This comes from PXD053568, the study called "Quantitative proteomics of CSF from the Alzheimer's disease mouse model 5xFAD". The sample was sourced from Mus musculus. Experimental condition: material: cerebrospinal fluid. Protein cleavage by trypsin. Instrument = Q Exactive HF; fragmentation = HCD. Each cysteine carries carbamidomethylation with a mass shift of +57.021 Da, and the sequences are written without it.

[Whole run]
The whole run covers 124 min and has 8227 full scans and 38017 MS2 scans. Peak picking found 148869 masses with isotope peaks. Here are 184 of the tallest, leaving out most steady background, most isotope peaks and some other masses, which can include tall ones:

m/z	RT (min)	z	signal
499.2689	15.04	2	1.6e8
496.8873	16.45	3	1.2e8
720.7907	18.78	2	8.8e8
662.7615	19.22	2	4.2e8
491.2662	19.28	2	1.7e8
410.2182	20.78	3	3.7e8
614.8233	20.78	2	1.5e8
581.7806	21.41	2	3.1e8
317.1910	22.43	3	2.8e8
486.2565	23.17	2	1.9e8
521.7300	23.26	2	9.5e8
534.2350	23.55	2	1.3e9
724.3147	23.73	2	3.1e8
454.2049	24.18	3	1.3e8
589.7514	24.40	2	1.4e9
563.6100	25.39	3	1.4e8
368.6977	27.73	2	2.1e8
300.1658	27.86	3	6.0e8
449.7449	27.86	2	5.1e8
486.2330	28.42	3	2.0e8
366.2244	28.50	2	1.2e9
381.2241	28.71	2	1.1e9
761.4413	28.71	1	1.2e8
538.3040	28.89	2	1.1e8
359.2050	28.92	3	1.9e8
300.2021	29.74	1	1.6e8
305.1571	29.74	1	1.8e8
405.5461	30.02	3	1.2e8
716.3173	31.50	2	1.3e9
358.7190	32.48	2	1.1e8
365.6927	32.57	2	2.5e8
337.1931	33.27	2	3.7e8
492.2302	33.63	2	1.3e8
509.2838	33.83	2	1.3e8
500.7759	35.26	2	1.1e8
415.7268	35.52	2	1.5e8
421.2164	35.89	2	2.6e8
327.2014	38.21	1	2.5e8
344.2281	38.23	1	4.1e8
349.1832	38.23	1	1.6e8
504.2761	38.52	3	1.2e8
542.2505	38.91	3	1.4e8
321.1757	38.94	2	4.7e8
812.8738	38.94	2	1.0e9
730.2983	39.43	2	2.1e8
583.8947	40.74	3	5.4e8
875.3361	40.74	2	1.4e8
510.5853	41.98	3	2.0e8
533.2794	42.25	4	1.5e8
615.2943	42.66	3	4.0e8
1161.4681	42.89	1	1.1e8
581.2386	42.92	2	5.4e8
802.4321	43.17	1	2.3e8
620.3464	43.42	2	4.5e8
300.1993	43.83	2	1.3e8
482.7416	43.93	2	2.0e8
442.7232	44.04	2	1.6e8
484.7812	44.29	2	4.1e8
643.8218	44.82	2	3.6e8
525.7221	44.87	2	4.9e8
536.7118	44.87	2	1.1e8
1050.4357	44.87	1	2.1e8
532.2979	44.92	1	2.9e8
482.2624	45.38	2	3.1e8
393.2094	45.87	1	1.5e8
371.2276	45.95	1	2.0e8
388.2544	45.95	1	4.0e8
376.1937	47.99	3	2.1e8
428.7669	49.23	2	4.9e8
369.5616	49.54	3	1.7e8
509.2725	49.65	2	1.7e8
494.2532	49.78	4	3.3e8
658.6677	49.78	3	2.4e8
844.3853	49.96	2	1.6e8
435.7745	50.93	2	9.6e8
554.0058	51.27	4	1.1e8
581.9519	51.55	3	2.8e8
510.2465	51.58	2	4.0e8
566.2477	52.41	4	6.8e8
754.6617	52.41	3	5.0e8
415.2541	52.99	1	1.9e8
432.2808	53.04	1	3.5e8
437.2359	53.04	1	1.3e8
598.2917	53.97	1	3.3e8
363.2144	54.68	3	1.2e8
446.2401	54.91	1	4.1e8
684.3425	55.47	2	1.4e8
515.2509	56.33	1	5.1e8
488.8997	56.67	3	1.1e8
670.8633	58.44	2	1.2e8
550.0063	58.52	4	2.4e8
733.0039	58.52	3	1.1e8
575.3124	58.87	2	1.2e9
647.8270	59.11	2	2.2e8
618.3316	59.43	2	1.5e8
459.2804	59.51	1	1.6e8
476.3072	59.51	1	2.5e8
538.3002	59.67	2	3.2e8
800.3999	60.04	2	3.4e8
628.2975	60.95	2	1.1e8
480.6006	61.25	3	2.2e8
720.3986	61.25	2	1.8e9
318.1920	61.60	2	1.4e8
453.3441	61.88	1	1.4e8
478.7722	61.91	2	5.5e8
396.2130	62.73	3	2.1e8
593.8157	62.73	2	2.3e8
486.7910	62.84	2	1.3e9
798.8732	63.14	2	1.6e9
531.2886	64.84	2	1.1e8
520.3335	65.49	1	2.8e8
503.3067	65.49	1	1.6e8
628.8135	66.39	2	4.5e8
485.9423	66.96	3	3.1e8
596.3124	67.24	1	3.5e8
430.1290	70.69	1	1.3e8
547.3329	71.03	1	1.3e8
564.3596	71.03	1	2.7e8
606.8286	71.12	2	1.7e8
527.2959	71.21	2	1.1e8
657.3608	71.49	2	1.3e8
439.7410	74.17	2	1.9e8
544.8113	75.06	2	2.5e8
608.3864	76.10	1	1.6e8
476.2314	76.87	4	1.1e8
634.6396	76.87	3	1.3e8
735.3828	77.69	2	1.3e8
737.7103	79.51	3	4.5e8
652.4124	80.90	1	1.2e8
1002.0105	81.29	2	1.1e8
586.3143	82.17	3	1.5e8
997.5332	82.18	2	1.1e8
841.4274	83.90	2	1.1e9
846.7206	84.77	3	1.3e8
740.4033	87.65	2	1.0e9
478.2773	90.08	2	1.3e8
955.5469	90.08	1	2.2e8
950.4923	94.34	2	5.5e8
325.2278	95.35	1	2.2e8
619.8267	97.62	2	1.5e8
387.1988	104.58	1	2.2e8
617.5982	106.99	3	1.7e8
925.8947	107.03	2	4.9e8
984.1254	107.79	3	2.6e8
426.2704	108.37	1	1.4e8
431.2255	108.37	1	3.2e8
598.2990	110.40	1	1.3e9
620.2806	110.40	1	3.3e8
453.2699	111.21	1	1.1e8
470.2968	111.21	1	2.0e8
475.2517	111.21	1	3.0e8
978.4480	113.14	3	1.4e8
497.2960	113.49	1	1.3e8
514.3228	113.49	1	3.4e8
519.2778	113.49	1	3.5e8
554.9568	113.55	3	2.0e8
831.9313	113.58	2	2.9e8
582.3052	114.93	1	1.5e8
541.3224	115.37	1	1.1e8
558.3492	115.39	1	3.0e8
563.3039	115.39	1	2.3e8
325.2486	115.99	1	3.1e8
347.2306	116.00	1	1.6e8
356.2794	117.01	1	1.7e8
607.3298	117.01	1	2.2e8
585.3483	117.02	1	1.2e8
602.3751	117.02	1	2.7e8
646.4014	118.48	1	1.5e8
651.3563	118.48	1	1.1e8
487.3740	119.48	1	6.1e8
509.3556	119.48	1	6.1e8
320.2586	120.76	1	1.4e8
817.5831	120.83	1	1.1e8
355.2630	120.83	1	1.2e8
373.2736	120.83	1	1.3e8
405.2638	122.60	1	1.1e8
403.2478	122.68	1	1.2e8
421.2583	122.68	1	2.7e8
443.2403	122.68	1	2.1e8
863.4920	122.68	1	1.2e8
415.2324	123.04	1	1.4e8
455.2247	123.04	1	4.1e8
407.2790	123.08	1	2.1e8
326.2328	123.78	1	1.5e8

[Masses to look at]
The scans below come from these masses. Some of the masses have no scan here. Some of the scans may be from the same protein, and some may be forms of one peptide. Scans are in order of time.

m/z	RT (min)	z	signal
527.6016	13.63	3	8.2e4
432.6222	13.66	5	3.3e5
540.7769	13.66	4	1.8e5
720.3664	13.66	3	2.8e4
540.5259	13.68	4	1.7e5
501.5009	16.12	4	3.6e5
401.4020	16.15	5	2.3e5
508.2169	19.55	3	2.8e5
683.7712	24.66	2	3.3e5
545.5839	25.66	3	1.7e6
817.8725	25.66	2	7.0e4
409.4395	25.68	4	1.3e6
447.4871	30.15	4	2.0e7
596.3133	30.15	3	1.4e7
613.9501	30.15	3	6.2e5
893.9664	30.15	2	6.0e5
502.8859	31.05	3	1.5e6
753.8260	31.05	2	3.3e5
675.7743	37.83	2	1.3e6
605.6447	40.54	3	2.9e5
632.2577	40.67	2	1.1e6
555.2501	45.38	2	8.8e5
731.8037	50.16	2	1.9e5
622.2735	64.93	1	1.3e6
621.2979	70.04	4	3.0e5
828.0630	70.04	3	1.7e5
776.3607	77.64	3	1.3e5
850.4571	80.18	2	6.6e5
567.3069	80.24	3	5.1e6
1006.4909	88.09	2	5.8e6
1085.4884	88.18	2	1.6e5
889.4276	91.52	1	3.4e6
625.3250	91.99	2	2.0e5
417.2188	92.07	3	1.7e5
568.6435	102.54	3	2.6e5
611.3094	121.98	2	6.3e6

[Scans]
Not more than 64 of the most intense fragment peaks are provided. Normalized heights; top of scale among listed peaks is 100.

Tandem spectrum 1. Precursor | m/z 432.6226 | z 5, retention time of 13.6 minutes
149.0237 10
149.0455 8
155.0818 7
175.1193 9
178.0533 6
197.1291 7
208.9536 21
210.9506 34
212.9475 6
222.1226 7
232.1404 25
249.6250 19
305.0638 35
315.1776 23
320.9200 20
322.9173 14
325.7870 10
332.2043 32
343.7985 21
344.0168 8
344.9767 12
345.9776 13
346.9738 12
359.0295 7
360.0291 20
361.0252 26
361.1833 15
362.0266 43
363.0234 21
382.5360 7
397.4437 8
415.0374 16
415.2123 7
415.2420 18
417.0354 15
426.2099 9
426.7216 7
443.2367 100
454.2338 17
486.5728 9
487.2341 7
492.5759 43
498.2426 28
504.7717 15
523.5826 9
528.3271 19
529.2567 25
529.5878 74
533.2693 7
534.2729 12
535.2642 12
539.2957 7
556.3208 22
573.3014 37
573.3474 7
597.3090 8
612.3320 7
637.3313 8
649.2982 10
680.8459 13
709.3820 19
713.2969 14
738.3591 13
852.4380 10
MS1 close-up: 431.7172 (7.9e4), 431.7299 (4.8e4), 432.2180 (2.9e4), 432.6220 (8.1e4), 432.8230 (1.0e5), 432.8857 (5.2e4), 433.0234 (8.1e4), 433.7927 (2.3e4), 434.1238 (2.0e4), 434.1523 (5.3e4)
Peaks accounted for:
mz,ion
175.12,y1
232.14,y2
361.18,y3
498.24,y4
249.63,y4(2+)
597.31,y5
852.44,y8
426.72,y8(2+)
504.77,y9(2+)
573.30,y10(2+)
382.54,y10(3+)
637.33,y11(2+)
680.85,y12(2+)
454.23,y12(3+)
738.36,y13(2+)
492.58,y13(3+)
535.26,y14(3+)
315.18,b3
443.24,b4
222.12,b4(2+)
556.32,b5
426.21,b4-NH3
539.30,b5-NH3
415.24,a4
528.33,a5
First choice: RTGQLQDSQHRPSAVHEGR, very high, 99%
From: Prosaposin receptor GPR37 (Gpr37, Q9QY42)

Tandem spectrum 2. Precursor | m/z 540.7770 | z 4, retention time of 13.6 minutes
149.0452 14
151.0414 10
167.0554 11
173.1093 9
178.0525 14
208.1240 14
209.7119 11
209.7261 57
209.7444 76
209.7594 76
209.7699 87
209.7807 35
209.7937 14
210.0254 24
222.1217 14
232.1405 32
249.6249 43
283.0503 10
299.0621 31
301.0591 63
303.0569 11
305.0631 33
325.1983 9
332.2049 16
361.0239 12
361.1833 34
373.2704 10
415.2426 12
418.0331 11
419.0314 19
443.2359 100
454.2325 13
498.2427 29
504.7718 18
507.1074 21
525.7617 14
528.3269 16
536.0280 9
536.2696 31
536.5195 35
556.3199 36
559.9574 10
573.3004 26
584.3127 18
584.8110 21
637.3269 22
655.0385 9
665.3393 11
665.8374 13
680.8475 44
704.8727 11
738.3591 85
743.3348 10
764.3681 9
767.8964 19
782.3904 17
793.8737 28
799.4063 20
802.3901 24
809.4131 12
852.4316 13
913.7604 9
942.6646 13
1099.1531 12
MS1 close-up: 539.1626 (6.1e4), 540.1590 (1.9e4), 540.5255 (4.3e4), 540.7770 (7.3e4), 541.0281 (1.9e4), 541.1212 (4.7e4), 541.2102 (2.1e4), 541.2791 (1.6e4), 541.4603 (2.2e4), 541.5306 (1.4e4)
Peaks accounted for:
mz,ion
232.14,y2
361.18,y3
498.24,y4
249.62,y4(2+)
852.43,y8
504.77,y9(2+)
573.30,y10(2+)
637.33,y11(2+)
680.85,y12(2+)
454.23,y12(3+)
738.36,y13(2+)
802.39,y14(2+)
443.24,b4
222.12,b4(2+)
556.32,b5
799.41,b7
793.87,y14-NH3(2+)
415.24,a4
528.33,a5
536.03,precursor-H2O(4+)
536.27,precursor-NH3(4+)
536.52,precursor-NH3(4+) iso1
First choice: RTGQLQDSQHRPSAVHEGR at M+1, very high, 99%
From: Prosaposin receptor GPR37 (Gpr37, Q9QY42)

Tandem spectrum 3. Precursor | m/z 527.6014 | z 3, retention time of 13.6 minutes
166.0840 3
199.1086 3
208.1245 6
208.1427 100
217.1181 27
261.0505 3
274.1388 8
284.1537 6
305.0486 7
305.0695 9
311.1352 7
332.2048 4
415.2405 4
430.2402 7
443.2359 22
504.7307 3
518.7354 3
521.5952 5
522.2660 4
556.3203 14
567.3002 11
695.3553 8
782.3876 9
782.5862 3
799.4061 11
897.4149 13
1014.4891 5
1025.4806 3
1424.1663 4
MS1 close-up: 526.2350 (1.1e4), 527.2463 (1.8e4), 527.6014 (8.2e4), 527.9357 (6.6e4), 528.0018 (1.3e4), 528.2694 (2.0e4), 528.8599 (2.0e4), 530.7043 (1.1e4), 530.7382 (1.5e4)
Relative to scan 1, this peptide measures about 578.29 Da lighter. The two peak together, so the shorter may have broken off the longer in the ion source. Shared peaks include that scan's b4 and b5. Shifted by that mass, divided by the ion's charge: that scan's y8 to 274.14 (y3 here), y10(2+) to 284.15 (y5(2+) here).
Peaks accounted for:
mz,ion
274.14,y3
430.24,y4
567.30,y5
284.15,y5(2+)
695.36,y6
782.39,y7
897.41,y8
1025.48,y9
443.24,b4
556.32,b5
799.41,b7
1014.49,b9
504.73,y9-NH3(2+)
415.24,a4
521.60,precursor-H2O(3+)
First choice: RTGQLQDSQHRPSA, very high, 99%
From: Prosaposin receptor GPR37 (Gpr37, Q9QY42)

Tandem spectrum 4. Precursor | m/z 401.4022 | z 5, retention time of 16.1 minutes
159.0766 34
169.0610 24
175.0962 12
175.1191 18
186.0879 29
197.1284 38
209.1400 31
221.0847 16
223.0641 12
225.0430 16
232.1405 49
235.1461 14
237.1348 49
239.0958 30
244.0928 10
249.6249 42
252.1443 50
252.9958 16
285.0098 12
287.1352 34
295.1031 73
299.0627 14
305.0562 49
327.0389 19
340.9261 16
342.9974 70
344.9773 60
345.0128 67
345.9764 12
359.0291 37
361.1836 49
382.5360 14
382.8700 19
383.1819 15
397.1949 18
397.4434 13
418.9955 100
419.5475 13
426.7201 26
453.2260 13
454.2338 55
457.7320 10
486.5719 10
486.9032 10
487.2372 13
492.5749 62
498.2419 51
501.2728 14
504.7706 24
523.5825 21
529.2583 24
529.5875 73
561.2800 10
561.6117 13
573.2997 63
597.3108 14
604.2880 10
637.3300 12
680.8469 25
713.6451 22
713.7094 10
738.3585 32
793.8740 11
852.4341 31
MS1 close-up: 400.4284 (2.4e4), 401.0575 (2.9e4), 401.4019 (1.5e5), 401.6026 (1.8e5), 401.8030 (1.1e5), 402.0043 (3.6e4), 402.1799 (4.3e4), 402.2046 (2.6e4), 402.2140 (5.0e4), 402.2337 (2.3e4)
Relative to scan 1, this peptide measures about 156.10 Da lighter. Shared peaks include scan 1's y9(2+), y10(2+), y10(3+), y11(2+), y12(2+), y12(3+), y13(2+) and y13(3+). Moved by the same mass: that scan's b3 to 159.08 (b2 here), b4 to 287.14 (b3 here).
Peaks accounted for:
mz,ion
175.12,y1
232.14,y2
361.18,y3
498.24,y4
249.62,y4(2+)
597.31,y5
852.43,y8
426.72,y8(2+)
504.77,y9(2+)
573.30,y10(2+)
382.54,y10(3+)
637.33,y11(2+)
680.85,y12(2+)
454.23,y12(3+)
738.36,y13(2+)
492.57,y13(3+)
159.08,b2
287.14,b3
793.87,y14-NH3(2+)
382.87,y10(3+) iso1
First choice: TGQLQDSQHRPSAVHEGR, very high, 99%
From: Prosaposin receptor GPR37 (Gpr37, Q9QY42)

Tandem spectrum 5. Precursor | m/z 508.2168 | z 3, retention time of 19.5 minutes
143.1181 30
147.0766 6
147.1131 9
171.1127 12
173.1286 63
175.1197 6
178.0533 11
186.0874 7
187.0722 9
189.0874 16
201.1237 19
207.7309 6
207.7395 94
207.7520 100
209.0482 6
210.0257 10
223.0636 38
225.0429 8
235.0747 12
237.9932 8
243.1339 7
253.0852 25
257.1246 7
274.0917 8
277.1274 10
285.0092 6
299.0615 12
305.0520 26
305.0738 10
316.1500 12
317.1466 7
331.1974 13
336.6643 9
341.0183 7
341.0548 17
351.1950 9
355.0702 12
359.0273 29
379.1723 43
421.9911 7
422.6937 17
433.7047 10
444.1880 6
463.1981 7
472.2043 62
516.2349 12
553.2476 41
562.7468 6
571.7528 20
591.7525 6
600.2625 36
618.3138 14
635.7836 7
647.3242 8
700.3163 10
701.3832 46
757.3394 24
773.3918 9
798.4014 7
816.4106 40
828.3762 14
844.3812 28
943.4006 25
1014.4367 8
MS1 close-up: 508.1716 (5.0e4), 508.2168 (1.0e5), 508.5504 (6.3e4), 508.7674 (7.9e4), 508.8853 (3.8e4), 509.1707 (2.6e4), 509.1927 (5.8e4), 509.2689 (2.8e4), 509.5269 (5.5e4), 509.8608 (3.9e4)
Peaks accounted for:
mz,ion
253.09,y2
553.25,b5
277.13,b5(2+)
700.32,b6
757.34,b7
379.17,b7(2+)
828.38,b8
943.40,b9
472.20,b9(2+)
1014.44,b10
571.75,b11(2+)
600.26,b12(2+)
635.78,b13(2+)
189.09,y2-CH4SO
235.07,y2-H2O
317.15,y4-CH4SO
463.20,b9-H2O(2+)
562.75,b11-H2O(2+)
591.75,b12-NH3(2+)
257.12,int. AQG
First choice: RHSGDFGADAQGAM[Oxidation]S, very high, 99%
From: Myoglobin (Mb, P04247)

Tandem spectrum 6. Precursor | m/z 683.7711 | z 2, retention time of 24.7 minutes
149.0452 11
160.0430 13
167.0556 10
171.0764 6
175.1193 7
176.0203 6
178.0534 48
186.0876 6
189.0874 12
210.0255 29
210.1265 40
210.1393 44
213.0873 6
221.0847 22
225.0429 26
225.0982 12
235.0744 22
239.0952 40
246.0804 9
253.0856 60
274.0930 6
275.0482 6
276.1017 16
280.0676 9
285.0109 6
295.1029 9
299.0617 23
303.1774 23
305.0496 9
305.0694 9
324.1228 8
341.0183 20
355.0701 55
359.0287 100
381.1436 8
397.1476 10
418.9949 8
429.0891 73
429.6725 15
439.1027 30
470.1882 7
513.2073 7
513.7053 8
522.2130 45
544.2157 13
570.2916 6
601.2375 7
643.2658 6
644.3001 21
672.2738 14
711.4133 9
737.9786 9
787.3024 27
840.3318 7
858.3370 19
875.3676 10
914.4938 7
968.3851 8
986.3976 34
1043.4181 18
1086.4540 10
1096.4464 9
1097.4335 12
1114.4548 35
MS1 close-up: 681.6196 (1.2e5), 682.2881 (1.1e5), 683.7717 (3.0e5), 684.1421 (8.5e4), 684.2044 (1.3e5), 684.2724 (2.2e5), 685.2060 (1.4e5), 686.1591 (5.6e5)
Compared with scan 5, the neutral mass is about 156.10 Da lighter. Recurring here: that scan's y2. Shifted by that mass: that scan's b5 to 397.15 (b4 here), b6 to 544.22 (b5 here), b7 to 601.24 (b6 here), b8 to 672.27 (b7 here), b9 to 787.30 (b8 here).
Peaks accounted for:
mz,ion
253.09,y2
324.12,y3
381.14,y4
225.10,b2
397.15,b4
544.22,b5
601.24,b6
672.27,b7
787.30,b8
858.34,b9
429.67,b9(2+)
986.40,b10
1043.42,b11
522.21,b11(2+)
1114.45,b12
189.09,y2-CH4SO
235.07,y2-H2O
840.33,b9-H2O
968.39,b10-H2O
513.21,b11-H2O(2+)
513.71,b11-NH3(2+)
1096.45,b12-H2O
1097.43,b12-NH3
1086.45,a12
276.10,int. GAM[Oxidation]
First choice: HSGDFGADAQGAM[Oxidation]S, very high, 99%
From: Myoglobin (Mb, P04247)

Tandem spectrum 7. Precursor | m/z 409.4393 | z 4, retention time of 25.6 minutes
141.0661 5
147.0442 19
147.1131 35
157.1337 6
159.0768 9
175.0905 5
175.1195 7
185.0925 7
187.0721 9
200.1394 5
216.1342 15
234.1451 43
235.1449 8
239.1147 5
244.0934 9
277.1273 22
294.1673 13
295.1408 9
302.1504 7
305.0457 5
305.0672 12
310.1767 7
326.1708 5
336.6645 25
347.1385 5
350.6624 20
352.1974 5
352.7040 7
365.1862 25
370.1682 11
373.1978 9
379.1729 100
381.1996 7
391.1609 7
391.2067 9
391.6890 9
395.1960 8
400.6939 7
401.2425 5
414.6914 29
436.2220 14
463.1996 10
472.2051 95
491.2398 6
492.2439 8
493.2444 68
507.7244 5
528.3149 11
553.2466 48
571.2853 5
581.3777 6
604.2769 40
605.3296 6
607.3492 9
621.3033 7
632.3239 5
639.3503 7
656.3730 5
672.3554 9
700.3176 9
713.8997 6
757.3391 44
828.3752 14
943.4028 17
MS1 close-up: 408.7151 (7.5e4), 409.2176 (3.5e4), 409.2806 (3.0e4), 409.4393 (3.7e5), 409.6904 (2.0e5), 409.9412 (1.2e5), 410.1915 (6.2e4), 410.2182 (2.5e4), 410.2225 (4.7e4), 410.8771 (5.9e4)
Relative to scan 5, the neutral mass is about 112.10 Da heavier. Recurring here: that scan's b5, b5(2+), b6, b7, b7(2+), b8, b9 and b9(2+). Shifted by that mass: scan 5's y2 to 365.19 (y3 here).
Peaks accounted for:
mz,ion
147.11,y1
234.15,y2
365.19,y3
436.22,y4
493.24,y5
621.30,y6
294.17,b2
381.20,b3
553.25,b5
277.13,b5(2+)
700.32,b6
350.66,b6(2+)
757.34,b7
379.17,b7(2+)
828.38,b8
414.69,b8(2+)
943.40,b9
472.21,b9(2+)
507.72,b10(2+)
216.13,y2-H2O
604.28,y6-NH3
302.15,y6-H2O(2+)
370.17,b7-H2O(2+)
463.20,b9-H2O(2+)
159.08,int. AD-CO
187.07,int. AD
244.09,int. GAD
347.14,int. GAMS
391.16,int. DFGA
First choice: RHSGDFGADAQGAMSK, very high, 99%
From: Myoglobin (Mb, P04247)

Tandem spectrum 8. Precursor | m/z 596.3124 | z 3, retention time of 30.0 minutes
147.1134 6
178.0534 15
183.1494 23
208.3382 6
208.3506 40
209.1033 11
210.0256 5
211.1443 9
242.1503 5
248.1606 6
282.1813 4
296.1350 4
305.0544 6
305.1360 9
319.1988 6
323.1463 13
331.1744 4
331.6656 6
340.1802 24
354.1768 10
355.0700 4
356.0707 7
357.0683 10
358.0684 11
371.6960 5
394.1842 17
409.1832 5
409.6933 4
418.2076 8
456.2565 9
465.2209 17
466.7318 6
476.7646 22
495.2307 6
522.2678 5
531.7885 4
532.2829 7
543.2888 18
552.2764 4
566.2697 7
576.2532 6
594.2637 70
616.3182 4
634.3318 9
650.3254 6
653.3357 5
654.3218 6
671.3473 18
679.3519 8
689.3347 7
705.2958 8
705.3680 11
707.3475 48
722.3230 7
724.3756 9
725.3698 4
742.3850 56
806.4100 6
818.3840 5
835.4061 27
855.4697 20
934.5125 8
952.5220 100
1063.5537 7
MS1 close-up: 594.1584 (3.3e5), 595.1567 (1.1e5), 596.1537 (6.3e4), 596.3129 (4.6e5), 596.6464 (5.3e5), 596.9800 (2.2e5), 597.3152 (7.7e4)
Peaks accounted for:
mz,ion
147.11,y1
248.16,y2
319.20,y3
456.26,y4
543.29,y5
671.35,y6
742.39,y7
371.70,y7(2+)
855.47,y8
952.52,y9
476.76,y9(2+)
323.15,b3
394.18,b4
465.22,b5
594.26,b6
707.35,b7
354.18,b7(2+)
835.41,b8
418.21,b8(2+)
466.73,b9(2+)
653.34,y6-H2O
654.32,y6-NH3
724.38,y7-H2O
934.51,y9-H2O
1063.55,y10-NH3
531.79,y10-H2O(2+)
532.28,y10-NH3(2+)
305.14,b3-H2O
576.25,b6-H2O
689.33,b7-H2O
818.38,b8-NH3
409.69,b8-NH3(2+)
566.27,a6
679.35,a7
183.15,int. PL-CO
209.10,int. HA
211.14,int. PL
242.15,int. IQ
282.18,int. PLA
296.14,int. SHA
409.18,int. HAAE
634.33,int. PLAQSH
First choice: GQHAAEIQPLAQSHATK, very high, 99%
From: Myoglobin (Mb, P04247)

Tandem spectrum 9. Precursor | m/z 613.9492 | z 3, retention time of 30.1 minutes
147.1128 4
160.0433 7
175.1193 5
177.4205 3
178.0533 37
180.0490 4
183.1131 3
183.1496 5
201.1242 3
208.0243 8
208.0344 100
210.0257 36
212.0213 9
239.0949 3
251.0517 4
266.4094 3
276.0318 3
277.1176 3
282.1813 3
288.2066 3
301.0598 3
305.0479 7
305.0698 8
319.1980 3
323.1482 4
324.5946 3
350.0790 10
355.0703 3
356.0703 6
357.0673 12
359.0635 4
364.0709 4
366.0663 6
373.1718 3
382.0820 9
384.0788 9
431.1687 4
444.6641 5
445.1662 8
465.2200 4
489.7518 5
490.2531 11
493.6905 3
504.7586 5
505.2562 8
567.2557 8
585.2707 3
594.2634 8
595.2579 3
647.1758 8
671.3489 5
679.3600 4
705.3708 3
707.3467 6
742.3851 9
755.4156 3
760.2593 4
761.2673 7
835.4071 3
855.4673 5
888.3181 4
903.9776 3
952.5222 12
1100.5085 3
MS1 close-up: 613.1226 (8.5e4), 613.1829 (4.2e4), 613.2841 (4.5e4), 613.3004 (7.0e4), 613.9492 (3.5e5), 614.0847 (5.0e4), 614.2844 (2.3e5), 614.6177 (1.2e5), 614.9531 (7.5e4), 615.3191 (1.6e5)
Peaks accounted for:
mz,ion
147.11,y1
319.20,y3
671.35,y6
742.39,y7
855.47,y8
952.52,y9
323.15,b3
465.22,b5
647.18,b6
760.26,b7
888.32,b8
444.66,b8(2+)
First choice: GQHAAEIQPLAQSHATK with an iron(III) ion in place of three protons (+52.911 Da); the site is not settled, low, 40% / something unlisted, low, 60%
From: Myoglobin (Mb, P04247), if the peptide is right

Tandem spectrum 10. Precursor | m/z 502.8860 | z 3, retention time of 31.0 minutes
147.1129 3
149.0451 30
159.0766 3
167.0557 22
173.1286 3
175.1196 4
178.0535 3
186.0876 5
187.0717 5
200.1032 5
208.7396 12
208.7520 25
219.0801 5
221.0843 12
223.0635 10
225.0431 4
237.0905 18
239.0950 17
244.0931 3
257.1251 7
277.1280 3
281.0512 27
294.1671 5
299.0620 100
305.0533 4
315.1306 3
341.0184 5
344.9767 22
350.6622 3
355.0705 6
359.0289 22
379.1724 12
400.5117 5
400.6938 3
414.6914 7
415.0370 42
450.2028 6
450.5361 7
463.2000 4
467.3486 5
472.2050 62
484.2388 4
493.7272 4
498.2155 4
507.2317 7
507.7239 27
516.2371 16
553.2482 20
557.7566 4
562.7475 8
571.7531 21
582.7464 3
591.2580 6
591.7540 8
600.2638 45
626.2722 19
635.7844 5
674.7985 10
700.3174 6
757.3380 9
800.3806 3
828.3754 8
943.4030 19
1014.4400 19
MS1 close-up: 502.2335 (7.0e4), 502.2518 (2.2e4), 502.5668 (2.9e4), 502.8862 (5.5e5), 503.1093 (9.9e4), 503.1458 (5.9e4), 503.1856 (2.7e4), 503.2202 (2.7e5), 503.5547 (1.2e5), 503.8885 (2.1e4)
Compared with scan 5, the neutral mass is about 15.99 Da lighter. The peaks in common include that scan's b7(2+), b8, b9, b9(2+), b10, b11(2+), b12(2+) and b13(2+). Moved by the same mass: that scan's y2 to 237.09.
Peaks accounted for:
mz,ion
237.09,y2
294.17,b2
553.25,b5
277.13,b5(2+)
700.32,b6
350.66,b6(2+)
757.34,b7
379.17,b7(2+)
828.38,b8
414.69,b8(2+)
943.40,b9
472.21,b9(2+)
1014.44,b10
507.72,b10(2+)
571.75,b11(2+)
600.26,b12(2+)
635.78,b13(2+)
219.08,y2-H2O
463.20,b9-H2O(2+)
562.75,b11-H2O(2+)
591.26,b12-H2O(2+)
591.75,b12-NH3(2+)
800.38,a8
244.09,int. GAD
257.13,int. AQG
315.13,int. DAQ
First choice: RHSGDFGADAQGAMS, very high, 99%
From: Myoglobin (Mb, P04247)

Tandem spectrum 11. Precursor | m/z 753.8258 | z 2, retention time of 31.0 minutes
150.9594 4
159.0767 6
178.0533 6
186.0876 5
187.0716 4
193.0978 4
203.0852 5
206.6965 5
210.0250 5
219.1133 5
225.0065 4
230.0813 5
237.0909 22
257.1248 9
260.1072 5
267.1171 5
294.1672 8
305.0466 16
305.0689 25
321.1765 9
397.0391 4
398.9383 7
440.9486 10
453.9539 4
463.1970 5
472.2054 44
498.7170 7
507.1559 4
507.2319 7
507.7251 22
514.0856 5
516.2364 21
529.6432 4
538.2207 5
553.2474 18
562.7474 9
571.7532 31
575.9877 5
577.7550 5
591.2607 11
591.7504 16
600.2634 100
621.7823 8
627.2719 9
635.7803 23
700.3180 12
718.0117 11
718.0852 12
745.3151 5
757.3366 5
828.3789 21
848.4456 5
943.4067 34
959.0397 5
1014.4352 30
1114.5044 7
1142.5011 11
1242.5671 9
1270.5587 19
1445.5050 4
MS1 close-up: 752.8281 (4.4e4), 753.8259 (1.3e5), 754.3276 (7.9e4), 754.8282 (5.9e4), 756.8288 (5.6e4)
The same neutral mass as scan 10, in a different charge state and at about the same time. Shared peaks include that scan's b9, b9(2+), b10, b10(2+), b11(2+), b12(2+), b13(2+) and y2.
Peaks accounted for:
mz,ion
237.09,y2
294.17,b2
553.25,b5
700.32,b6
757.34,b7
828.38,b8
943.41,b9
472.21,b9(2+)
1014.44,b10
507.73,b10(2+)
1142.50,b11
571.75,b11(2+)
600.26,b12(2+)
1270.56,b13
635.78,b13(2+)
463.20,b9-H2O(2+)
498.72,b10-H2O(2+)
562.75,b11-H2O(2+)
591.26,b12-H2O(2+)
591.75,b12-NH3(2+)
627.27,b13-NH3(2+)
1114.50,a11
1242.57,a13
745.32,precursor-NH3(2+)
159.08,int. AD-CO
186.09,int. QG
187.07,int. AD
203.09,int. AM
257.12,int. AQG
260.11,int. GAM
First choice: RHSGDFGADAQGAMS, very high, 99%
From: Myoglobin (Mb, P04247)

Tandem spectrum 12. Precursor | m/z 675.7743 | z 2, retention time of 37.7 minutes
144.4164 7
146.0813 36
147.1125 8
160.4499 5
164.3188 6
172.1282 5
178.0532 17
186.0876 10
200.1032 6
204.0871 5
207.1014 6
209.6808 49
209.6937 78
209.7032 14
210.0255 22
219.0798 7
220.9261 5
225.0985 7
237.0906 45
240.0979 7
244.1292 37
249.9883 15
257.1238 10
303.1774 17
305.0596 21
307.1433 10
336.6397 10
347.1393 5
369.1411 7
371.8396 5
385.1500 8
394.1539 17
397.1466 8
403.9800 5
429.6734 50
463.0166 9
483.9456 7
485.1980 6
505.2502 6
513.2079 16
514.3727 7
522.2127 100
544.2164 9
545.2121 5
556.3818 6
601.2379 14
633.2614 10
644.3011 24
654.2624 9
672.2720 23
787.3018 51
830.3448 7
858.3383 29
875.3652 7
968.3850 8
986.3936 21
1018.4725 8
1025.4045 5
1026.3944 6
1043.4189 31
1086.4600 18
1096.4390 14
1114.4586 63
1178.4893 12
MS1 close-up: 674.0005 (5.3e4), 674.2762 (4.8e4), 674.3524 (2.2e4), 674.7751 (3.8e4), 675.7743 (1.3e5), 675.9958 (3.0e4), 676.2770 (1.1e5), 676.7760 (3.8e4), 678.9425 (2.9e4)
Against scan 6, the neutral mass is about 15.99 Da lighter. The peaks in common include scan 6's b7, b8, b9, b9(2+), b10, b11, b11(2+) and b12. Shifted by that mass: scan 6's y2 to 237.09.
Peaks accounted for:
mz,ion
237.09,y2
225.10,b2
397.15,b4
544.22,b5
601.24,b6
672.27,b7
336.64,b7(2+)
787.30,b8
394.15,b8(2+)
858.34,b9
429.67,b9(2+)
986.39,b10
1043.42,b11
522.21,b11(2+)
1114.46,b12
219.08,y2-H2O
347.14,y4-H2O
654.26,b7-H2O
385.15,b8-H2O(2+)
968.39,b10-H2O
1025.40,b11-H2O
1026.39,b11-NH3
513.21,b11-H2O(2+)
1096.44,b12-H2O
830.34,a9
1086.46,a12
186.09,int. QG
200.10,int. AQ
257.12,int. AQG
First choice: HSGDFGADAQGAMS, very high, 99%
From: Myoglobin (Mb, P04247)

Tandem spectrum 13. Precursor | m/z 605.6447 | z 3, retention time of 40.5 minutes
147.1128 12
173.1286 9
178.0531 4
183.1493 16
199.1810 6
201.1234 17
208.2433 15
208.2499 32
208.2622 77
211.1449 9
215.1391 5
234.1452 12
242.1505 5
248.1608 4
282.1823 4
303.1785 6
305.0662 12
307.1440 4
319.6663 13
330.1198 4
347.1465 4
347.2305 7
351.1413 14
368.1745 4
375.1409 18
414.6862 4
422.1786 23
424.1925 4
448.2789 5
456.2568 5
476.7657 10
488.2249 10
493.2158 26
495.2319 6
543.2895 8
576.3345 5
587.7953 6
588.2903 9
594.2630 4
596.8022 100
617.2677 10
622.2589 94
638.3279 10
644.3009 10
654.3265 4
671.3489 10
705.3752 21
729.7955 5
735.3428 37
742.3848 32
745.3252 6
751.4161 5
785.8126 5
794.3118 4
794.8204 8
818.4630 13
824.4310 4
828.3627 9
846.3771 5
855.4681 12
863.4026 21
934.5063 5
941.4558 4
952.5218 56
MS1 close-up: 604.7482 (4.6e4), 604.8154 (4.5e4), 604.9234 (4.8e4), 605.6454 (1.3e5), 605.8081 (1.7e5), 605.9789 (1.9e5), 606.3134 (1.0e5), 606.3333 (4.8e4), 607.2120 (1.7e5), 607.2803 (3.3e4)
Compared with scan 8, the neutral mass is about 28.00 Da heavier. The peaks in common include scan 8's y2, y4, y5, y6, y7, y8, y9 and y9(2+). Shifted by that mass: scan 8's b3 to 351.14, b4 to 422.18, b5 to 493.22, b6 to 622.26, b7 to 735.34.
Peaks accounted for:
mz,ion
147.11,y1
248.16,y2
456.26,y4
543.29,y5
671.35,y6
742.38,y7
855.47,y8
952.52,y9
476.77,y9(2+)
351.14,b3
422.18,b4
493.22,b5
622.26,b6
735.34,b7
368.17,b7(2+)
863.40,b8
654.33,y6-NH3
934.51,y9-H2O
846.38,b8-NH3
594.26,a6
183.15,int. PL-CO
211.14,int. PL
242.15,int. IQ
282.18,int. PLA
424.19,int. AQSH
First choice: [Formyl]-GQHAAEIQPLAQSHATK, high, 85% / something unlisted, very low, 15%
From: Myoglobin (Mb, P04247)

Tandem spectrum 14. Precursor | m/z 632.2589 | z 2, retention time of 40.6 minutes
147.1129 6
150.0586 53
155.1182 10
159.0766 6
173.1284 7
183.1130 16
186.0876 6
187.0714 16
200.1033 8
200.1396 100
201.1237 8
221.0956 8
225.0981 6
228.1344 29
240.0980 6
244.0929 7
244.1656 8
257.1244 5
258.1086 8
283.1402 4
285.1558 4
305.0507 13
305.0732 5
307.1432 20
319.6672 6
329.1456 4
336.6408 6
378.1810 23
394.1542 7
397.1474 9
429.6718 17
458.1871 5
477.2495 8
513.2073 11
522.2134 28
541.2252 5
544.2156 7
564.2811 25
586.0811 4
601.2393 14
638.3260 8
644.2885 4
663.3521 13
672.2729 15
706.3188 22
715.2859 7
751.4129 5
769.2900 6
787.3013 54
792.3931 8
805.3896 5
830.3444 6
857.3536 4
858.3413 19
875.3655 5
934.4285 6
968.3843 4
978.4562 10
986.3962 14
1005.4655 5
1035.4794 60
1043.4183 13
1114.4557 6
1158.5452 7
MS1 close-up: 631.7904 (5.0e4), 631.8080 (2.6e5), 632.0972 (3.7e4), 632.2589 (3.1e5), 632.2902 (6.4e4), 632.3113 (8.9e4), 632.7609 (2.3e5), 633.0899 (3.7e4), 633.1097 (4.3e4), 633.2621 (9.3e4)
Against scan 12, this peptide measures about 87.03 Da lighter. Shared peaks include that scan's b8, b8(2+), b9, b9(2+), b10, b11, b11(2+) and b12. Moved by the same mass: that scan's y2 to 150.06 (y1 here).
Peaks accounted for:
mz,ion
150.06,y1
221.10,y2
225.10,b2
397.15,b4
544.22,b5
601.24,b6
672.27,b7
336.64,b7(2+)
787.30,b8
394.15,b8(2+)
858.34,b9
429.67,b9(2+)
986.40,b10
1043.42,b11
522.21,b11(2+)
1114.46,b12
769.29,b8-H2O
968.38,b10-H2O
513.21,b11-H2O(2+)
830.34,a9
244.09,int. GAD
257.12,int. AQG
258.11,int. ADA
First choice: HSGDFGADAQGAM, very high, 99%
From: Myoglobin (Mb, P04247)

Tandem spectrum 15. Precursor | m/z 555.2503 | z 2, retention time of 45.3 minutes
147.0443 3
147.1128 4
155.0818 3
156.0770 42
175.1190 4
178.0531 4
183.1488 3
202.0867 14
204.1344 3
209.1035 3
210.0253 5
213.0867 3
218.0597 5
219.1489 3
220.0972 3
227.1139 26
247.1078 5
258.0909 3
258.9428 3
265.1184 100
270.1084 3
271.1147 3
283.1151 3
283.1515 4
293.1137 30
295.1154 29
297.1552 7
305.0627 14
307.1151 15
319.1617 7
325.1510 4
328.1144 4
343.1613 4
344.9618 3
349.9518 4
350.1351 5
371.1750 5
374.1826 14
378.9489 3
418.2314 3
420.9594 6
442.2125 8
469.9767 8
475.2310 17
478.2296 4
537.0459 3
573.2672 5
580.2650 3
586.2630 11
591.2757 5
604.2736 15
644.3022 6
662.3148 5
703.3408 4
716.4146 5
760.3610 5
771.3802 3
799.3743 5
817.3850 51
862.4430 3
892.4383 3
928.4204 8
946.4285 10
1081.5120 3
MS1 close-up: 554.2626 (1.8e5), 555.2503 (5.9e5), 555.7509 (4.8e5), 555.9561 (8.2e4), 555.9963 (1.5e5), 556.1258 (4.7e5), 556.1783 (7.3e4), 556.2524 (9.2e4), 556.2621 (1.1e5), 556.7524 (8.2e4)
Peaks accounted for:
mz,ion
156.08,y1
227.11,y2
374.18,y3
475.23,y4
604.27,y5
703.34,y6
760.36,y7
817.39,y8
946.43,y9
293.11,b2
350.14,b3
209.10,y2-H2O
586.26,y5-H2O
799.37,y8-H2O
928.42,y9-H2O
265.12,a2
343.16,int. EGGV
First choice: YEGGVETFAH, very high, 99%
From: Alpha-1-acid glycoprotein 1 (Orm1, Q60590)

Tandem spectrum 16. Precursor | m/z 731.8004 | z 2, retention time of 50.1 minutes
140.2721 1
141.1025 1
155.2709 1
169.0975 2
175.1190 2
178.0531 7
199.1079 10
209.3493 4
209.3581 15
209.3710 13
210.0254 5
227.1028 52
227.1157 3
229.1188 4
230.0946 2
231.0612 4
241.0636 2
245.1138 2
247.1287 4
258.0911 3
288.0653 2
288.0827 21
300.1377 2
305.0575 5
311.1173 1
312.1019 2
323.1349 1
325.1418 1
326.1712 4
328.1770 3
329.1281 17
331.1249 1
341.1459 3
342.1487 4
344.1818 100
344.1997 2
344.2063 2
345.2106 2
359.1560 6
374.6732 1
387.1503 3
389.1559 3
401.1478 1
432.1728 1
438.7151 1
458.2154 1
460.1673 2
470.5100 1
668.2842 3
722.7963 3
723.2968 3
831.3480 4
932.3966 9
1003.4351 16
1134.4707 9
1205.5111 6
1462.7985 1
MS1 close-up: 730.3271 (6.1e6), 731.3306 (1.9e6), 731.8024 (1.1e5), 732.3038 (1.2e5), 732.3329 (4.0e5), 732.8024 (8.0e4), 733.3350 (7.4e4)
Peaks accounted for:
mz,ion
175.12,y1
668.28,y5
831.35,y6
932.40,y7
1003.44,y8
1134.47,y9
1205.51,y10
258.09,b2
329.13,b3
460.17,b4
311.12,b3-H2O
230.09,a2
432.17,a4
722.80,precursor-H2O(2+)
300.14,int. PAM
723.30,precursor-H2O(2+) iso1
First choice: CPAMATYCMTTR, very high, 99%
From: Ly-6/neurotoxin-like protein 1 (Lynx1, P0DP60)

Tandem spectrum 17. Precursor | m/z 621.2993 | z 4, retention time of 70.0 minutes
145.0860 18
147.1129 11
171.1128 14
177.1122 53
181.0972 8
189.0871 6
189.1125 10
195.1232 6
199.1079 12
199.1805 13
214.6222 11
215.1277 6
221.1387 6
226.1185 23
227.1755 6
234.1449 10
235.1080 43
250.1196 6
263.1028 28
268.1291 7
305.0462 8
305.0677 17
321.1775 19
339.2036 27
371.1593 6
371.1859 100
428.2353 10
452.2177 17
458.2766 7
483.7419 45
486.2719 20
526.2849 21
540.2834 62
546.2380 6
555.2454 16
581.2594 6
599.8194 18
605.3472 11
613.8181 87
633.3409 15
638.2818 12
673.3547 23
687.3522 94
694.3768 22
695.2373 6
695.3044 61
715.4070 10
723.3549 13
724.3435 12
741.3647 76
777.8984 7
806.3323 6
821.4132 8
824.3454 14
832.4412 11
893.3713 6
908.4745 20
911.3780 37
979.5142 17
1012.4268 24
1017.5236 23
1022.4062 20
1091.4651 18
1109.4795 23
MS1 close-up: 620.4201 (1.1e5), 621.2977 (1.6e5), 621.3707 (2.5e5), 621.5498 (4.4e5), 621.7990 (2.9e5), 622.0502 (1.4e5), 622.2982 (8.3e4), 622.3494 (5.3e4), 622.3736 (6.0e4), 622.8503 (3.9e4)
Peaks accounted for:
mz,ion
147.11,y1
234.14,y2
321.18,y3
452.22,y4
581.26,y5
638.28,y6
695.30,y7
824.35,y8
911.38,y9
1012.43,y10
1109.48,y11
555.25,y11(2+)
428.24,b3
214.62,b3(2+)
741.36,b6
371.19,b6(2+)
483.74,b8(2+)
540.28,b9(2+)
613.82,b10(2+)
687.35,b11(2+)
806.33,y8-H2O
893.37,y9-H2O
1091.47,y11-H2O
546.24,y11-H2O(2+)
723.35,b6-H2O
724.34,b6-NH3
821.41,b14-NH3(2+)
171.11,int. PT-CO
181.10,int. PT-H2O
189.09,int. TS
199.11,int. PT
226.12,int. PQ
339.20,int. PQL
486.27,int. PQLF
633.34,int. PQLFF
First choice: RRDPTDPQLFFPTSEGGEMSSK, very high, 99%
From: Prosaposin receptor GPR37 (Gpr37, Q9QY42)

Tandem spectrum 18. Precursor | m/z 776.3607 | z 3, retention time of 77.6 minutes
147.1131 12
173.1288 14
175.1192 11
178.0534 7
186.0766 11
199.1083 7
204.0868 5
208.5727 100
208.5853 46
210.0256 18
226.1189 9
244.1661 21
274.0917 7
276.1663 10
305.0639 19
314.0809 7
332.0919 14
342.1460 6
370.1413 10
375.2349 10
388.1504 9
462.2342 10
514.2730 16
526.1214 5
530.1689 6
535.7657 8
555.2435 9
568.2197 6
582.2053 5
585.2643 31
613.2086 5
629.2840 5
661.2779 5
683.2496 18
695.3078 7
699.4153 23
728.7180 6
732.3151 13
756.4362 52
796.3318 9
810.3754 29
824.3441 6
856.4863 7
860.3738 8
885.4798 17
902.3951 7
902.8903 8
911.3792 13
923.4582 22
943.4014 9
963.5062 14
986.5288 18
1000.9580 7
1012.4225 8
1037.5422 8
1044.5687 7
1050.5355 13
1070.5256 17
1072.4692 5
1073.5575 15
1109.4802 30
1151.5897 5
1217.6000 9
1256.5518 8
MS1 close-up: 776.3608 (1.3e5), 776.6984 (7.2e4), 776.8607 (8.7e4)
Peaks accounted for:
mz,ion
147.11,y1
695.31,y7
824.34,y8
911.38,y9
1012.42,y10
1109.48,y11
555.24,y11(2+)
1256.55,y12
585.26,b5
810.38,b7
923.46,b8
462.23,b8(2+)
1070.53,b9
535.77,b9(2+)
1217.60,b10
First choice: RDPTDPQLFFPTSEGGEMSSK at M+1, very high, 99%
From: Prosaposin receptor GPR37 (Gpr37, Q9QY42)

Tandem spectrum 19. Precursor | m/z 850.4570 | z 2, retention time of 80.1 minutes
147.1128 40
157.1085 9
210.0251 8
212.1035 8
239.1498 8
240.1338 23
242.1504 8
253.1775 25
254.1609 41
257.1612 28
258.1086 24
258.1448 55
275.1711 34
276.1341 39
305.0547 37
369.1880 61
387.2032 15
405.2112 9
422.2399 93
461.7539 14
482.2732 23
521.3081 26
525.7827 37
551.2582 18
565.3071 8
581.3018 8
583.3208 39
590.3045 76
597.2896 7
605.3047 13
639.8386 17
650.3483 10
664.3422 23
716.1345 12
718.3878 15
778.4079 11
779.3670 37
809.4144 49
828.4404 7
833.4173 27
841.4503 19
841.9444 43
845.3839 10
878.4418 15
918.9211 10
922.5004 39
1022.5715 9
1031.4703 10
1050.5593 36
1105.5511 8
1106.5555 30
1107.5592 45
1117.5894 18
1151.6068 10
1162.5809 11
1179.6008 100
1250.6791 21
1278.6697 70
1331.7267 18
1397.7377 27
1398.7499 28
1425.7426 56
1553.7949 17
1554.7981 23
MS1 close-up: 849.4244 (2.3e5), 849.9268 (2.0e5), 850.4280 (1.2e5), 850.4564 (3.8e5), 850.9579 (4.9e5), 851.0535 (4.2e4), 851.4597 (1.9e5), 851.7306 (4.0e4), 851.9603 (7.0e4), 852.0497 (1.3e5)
Peaks accounted for:
mz,ion
147.11,y1
275.17,y2
422.24,y3
521.31,y4
650.35,y5
778.41,y6
1117.59,y9
1331.73,y11
254.16,b2
369.19,b3
482.27,b4
583.32,b5
809.41,b7
405.21,b7(2+)
922.50,b8
461.75,b8(2+)
1050.56,b9
525.78,b9(2+)
1179.60,b10
590.30,b10(2+)
1278.67,b11
639.84,b11(2+)
1425.74,b12
1553.79,b13
257.16,y2-H2O
258.14,y2-NH3
565.31,b5-H2O
1162.58,b10-NH3
581.30,b10-H2O(2+)
1151.61,a10
1250.68,a11
1397.74,a12
841.45,precursor-H2O(2+)
841.94,precursor-NH3(2+)
242.15,int. LQ
258.11,int. QE
276.13,int. FQ
597.29,int. PELQE
1398.75,a12 iso1
1554.80,b13 iso1
First choice: RPDITPELQEVFQK, very high, 99%
From: a variant or close relative of Alpha-1-acid glycoprotein 1 (Orm1, Q60590)

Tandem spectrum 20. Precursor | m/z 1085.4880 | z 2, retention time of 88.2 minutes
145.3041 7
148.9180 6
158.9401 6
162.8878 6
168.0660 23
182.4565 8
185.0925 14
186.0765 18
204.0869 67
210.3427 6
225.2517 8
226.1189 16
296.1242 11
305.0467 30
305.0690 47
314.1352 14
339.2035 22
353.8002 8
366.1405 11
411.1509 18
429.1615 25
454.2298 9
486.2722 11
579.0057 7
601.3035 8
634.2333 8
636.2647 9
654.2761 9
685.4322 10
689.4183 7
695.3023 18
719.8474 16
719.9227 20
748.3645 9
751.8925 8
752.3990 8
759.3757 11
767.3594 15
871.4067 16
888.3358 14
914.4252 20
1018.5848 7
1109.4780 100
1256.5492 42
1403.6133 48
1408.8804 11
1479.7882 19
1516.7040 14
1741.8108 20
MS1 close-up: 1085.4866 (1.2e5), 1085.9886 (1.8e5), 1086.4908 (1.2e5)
Compared with scan 17, the neutral mass is about 312.21 Da lighter. Shared peaks include that scan's y7 and y11. Shifted by that mass: that scan's b6 to 429.16 (b4 here).
Peaks accounted for:
mz,ion
695.30,y7
1109.48,y11
1256.55,y12
1403.61,y13
1516.70,y14
1741.81,y16
871.41,y16(2+)
314.14,b3
429.16,b4
654.28,b6
767.36,b7
914.43,b8
296.12,b3-H2O
411.15,b4-H2O
636.26,b6-H2O
185.09,a2
226.12,int. PQ
339.20,int. PQL
454.23,int. DPQL
486.27,int. PQLF
First choice: DPTDPQLFFPTSEGGEMSSK, high, 90%
From: Prosaposin receptor GPR37 (Gpr37, Q9QY42)

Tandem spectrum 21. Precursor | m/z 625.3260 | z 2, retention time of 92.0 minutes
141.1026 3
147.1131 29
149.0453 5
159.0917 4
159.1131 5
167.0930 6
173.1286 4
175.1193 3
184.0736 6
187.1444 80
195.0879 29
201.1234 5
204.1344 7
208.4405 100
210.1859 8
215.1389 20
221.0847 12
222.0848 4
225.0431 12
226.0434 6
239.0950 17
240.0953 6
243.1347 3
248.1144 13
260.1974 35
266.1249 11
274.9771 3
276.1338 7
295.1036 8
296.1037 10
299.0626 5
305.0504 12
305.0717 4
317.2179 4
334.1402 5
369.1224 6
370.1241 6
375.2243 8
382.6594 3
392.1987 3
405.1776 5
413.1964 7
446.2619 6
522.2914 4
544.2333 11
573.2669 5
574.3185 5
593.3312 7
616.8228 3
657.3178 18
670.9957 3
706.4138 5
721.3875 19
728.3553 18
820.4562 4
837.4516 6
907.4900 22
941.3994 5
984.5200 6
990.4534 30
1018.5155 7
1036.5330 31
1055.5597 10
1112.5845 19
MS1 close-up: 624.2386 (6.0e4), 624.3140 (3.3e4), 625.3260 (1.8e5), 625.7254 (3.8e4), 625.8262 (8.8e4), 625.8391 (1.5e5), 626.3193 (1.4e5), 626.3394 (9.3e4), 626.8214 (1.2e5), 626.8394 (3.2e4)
Peaks accounted for:
mz,ion
147.11,y1
260.20,y2
375.22,y3
522.29,y4
593.33,y5
706.41,y6
837.45,y7
984.52,y8
1055.56,y9
1112.58,y10
195.09,b2
266.12,b3
413.20,b4
544.23,b5
657.32,b6
728.36,b7
990.45,b9
248.11,b3-H2O
167.09,a2
276.13,int. GAF
334.14,int. AFD
392.20,int. FML
First choice: HGAFMLAFDLK, very high, 99%
From: Alpha-1-acid glycoprotein 1 (Orm1, Q60590) (or a close relative)

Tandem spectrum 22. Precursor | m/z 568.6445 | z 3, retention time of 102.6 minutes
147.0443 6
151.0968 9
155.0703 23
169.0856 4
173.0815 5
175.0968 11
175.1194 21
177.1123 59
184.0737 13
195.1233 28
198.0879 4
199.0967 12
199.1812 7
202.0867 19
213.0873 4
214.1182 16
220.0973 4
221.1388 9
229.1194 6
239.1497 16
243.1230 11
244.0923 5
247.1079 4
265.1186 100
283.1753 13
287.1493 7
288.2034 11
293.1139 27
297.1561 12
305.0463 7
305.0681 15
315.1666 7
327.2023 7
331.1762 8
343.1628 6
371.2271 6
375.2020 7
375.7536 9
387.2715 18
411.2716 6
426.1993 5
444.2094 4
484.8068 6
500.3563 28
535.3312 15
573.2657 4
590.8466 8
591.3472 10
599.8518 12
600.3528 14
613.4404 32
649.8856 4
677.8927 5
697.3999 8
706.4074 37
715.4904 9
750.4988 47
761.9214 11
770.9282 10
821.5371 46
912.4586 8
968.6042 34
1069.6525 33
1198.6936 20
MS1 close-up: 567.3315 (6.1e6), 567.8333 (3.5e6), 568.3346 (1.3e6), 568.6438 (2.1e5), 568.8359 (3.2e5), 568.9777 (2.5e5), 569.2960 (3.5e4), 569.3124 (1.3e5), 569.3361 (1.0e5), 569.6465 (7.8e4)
Against scan 15, the neutral mass is about 594.43 Da heavier. The peaks in common include that scan's b2. Shifted by that mass: scan 15's y1 to 750.50 (y6 here), y2 to 821.54 (y7 here), y3 to 968.60 (y8 here), y4 to 1069.65 (y9 here), y5 to 1198.69 (y10 here).
Peaks accounted for:
mz,ion
175.12,y1
288.20,y2
387.27,y3
500.36,y4
613.44,y5
750.50,y6
375.75,y6(2+)
821.54,y7
411.27,y7(2+)
968.60,y8
484.81,y8(2+)
1069.65,y9
535.33,y9(2+)
1198.69,y10
599.85,y10(2+)
677.89,y12(2+)
706.41,y13(2+)
770.93,y14(2+)
293.11,b2
590.85,y10-H2O(2+)
697.40,y13-H2O(2+)
761.92,y14-H2O(2+)
265.12,a2
214.12,int. GGV
229.12,int. VE
244.09,int. EGG
343.16,int. EGGV
591.35,y10-H2O(2+) iso1
600.35,y10(2+) iso1
First choice: YEGGVETFAHLIVLR, very high, 99%
From: Alpha-1-acid glycoprotein 1 (Orm1, Q60590)

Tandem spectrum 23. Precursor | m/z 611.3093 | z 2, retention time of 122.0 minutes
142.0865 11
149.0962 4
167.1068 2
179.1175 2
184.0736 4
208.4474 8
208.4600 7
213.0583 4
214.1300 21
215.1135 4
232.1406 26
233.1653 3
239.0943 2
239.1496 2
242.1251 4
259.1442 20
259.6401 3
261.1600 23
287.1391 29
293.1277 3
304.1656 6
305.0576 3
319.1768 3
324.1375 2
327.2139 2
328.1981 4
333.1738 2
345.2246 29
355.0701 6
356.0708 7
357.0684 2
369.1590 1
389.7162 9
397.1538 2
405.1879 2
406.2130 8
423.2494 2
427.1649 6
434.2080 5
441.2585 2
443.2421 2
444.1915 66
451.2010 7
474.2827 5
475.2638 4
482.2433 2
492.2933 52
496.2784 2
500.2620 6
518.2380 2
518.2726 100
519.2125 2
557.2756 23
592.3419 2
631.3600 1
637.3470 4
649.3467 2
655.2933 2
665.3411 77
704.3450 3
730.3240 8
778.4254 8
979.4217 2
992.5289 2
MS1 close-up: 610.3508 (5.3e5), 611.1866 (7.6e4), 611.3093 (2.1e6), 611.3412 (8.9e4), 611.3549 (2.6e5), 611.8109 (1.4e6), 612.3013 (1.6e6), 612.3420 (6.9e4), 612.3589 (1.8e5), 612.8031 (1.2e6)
Peaks accounted for:
mz,ion
261.16,y2
405.19,b3
518.27,b4
259.64,b4(2+)
500.26,b4-H2O
First choice: EKM[Oxidation]IWWANK, moderate, 80% / something unlisted, very low, 20%
From: Stalled ribosome sensor GCN1 (Gcn1, E9PVA8), if the peptide is right

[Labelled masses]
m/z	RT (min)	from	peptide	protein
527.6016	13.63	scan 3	RTGQLQDSQHRPSA	Gpr37
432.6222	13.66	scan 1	RTGQLQDSQHRPSAVHEGR	Gpr37
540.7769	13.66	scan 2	RTGQLQDSQHRPSAVHEGR at M+1	Gpr37
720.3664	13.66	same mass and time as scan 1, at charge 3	RTGQLQDSQHRPSAVHEGR	Gpr37
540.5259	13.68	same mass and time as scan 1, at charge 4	RTGQLQDSQHRPSAVHEGR	Gpr37
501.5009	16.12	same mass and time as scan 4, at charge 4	TGQLQDSQHRPSAVHEGR	Gpr37
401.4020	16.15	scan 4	TGQLQDSQHRPSAVHEGR	Gpr37
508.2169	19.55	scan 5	RHSGDFGADAQGAM[Oxidation]S	Mb
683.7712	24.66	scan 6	HSGDFGADAQGAM[Oxidation]S	Mb
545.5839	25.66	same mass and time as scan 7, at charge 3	RHSGDFGADAQGAMSK	Mb
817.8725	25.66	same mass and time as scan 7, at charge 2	RHSGDFGADAQGAMSK	Mb
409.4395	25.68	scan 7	RHSGDFGADAQGAMSK	Mb
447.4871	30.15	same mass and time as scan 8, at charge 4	GQHAAEIQPLAQSHATK	Mb
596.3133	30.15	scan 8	GQHAAEIQPLAQSHATK	Mb
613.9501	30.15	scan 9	GQHAAEIQPLAQSHATK + an iron(III) ion in place of three protons (+52.911 Da) (site open) (only a guess)	Mb, if the peptide is right
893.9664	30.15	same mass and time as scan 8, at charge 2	GQHAAEIQPLAQSHATK	Mb
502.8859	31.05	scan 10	RHSGDFGADAQGAMS	Mb
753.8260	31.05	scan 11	RHSGDFGADAQGAMS	Mb
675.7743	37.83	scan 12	HSGDFGADAQGAMS	Mb
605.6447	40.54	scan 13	[Formyl]-GQHAAEIQPLAQSHATK	Mb
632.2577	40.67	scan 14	HSGDFGADAQGAM	Mb
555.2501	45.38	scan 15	YEGGVETFAH	Orm1
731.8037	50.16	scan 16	CPAMATYCMTTR	Lynx1
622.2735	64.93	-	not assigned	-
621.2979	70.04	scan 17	RRDPTDPQLFFPTSEGGEMSSK	Gpr37
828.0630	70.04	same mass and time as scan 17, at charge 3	RRDPTDPQLFFPTSEGGEMSSK	Gpr37
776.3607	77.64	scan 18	RDPTDPQLFFPTSEGGEMSSK at M+1	Gpr37
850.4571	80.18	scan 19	RPDITPELQEVFQK	a variant or close relative of Orm1
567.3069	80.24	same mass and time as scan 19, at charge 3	RPDITPELQEVFQK	a variant or close relative of Orm1
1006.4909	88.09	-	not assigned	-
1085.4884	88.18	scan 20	DPTDPQLFFPTSEGGEMSSK	Gpr37
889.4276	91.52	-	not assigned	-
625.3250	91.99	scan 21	HGAFMLAFDLK	Orm1 (or a close relative)
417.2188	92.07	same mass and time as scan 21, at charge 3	HGAFMLAFDLK	Orm1 (or a close relative)
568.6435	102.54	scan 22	YEGGVETFAHLIVLR	Orm1
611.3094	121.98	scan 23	EKM[Oxidation]IWWANK (uncertain)	Gcn1, if the peptide is right

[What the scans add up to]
- Scans 1, 2, 3, 4, 17, 18 and 20: 6 peptides of Prosaposin receptor GPR37 (Gpr37, Q9QY42). These scans cover residues 133-154 and 180-198 of its 600 residues.
- Scans 5, 6, 7, 8, 10, 11, 12, 13 and 14: 5 peptides of Myoglobin (Mb, P04247). These scans cover residues 81-97 and 119-134 of its 154 residues. Scan 9 may belong here too.
- Scans 15, 19, 21 and 22: 4 peptides of Alpha-1-acid glycoprotein 1 (Orm1, Q60590) or of its close relatives.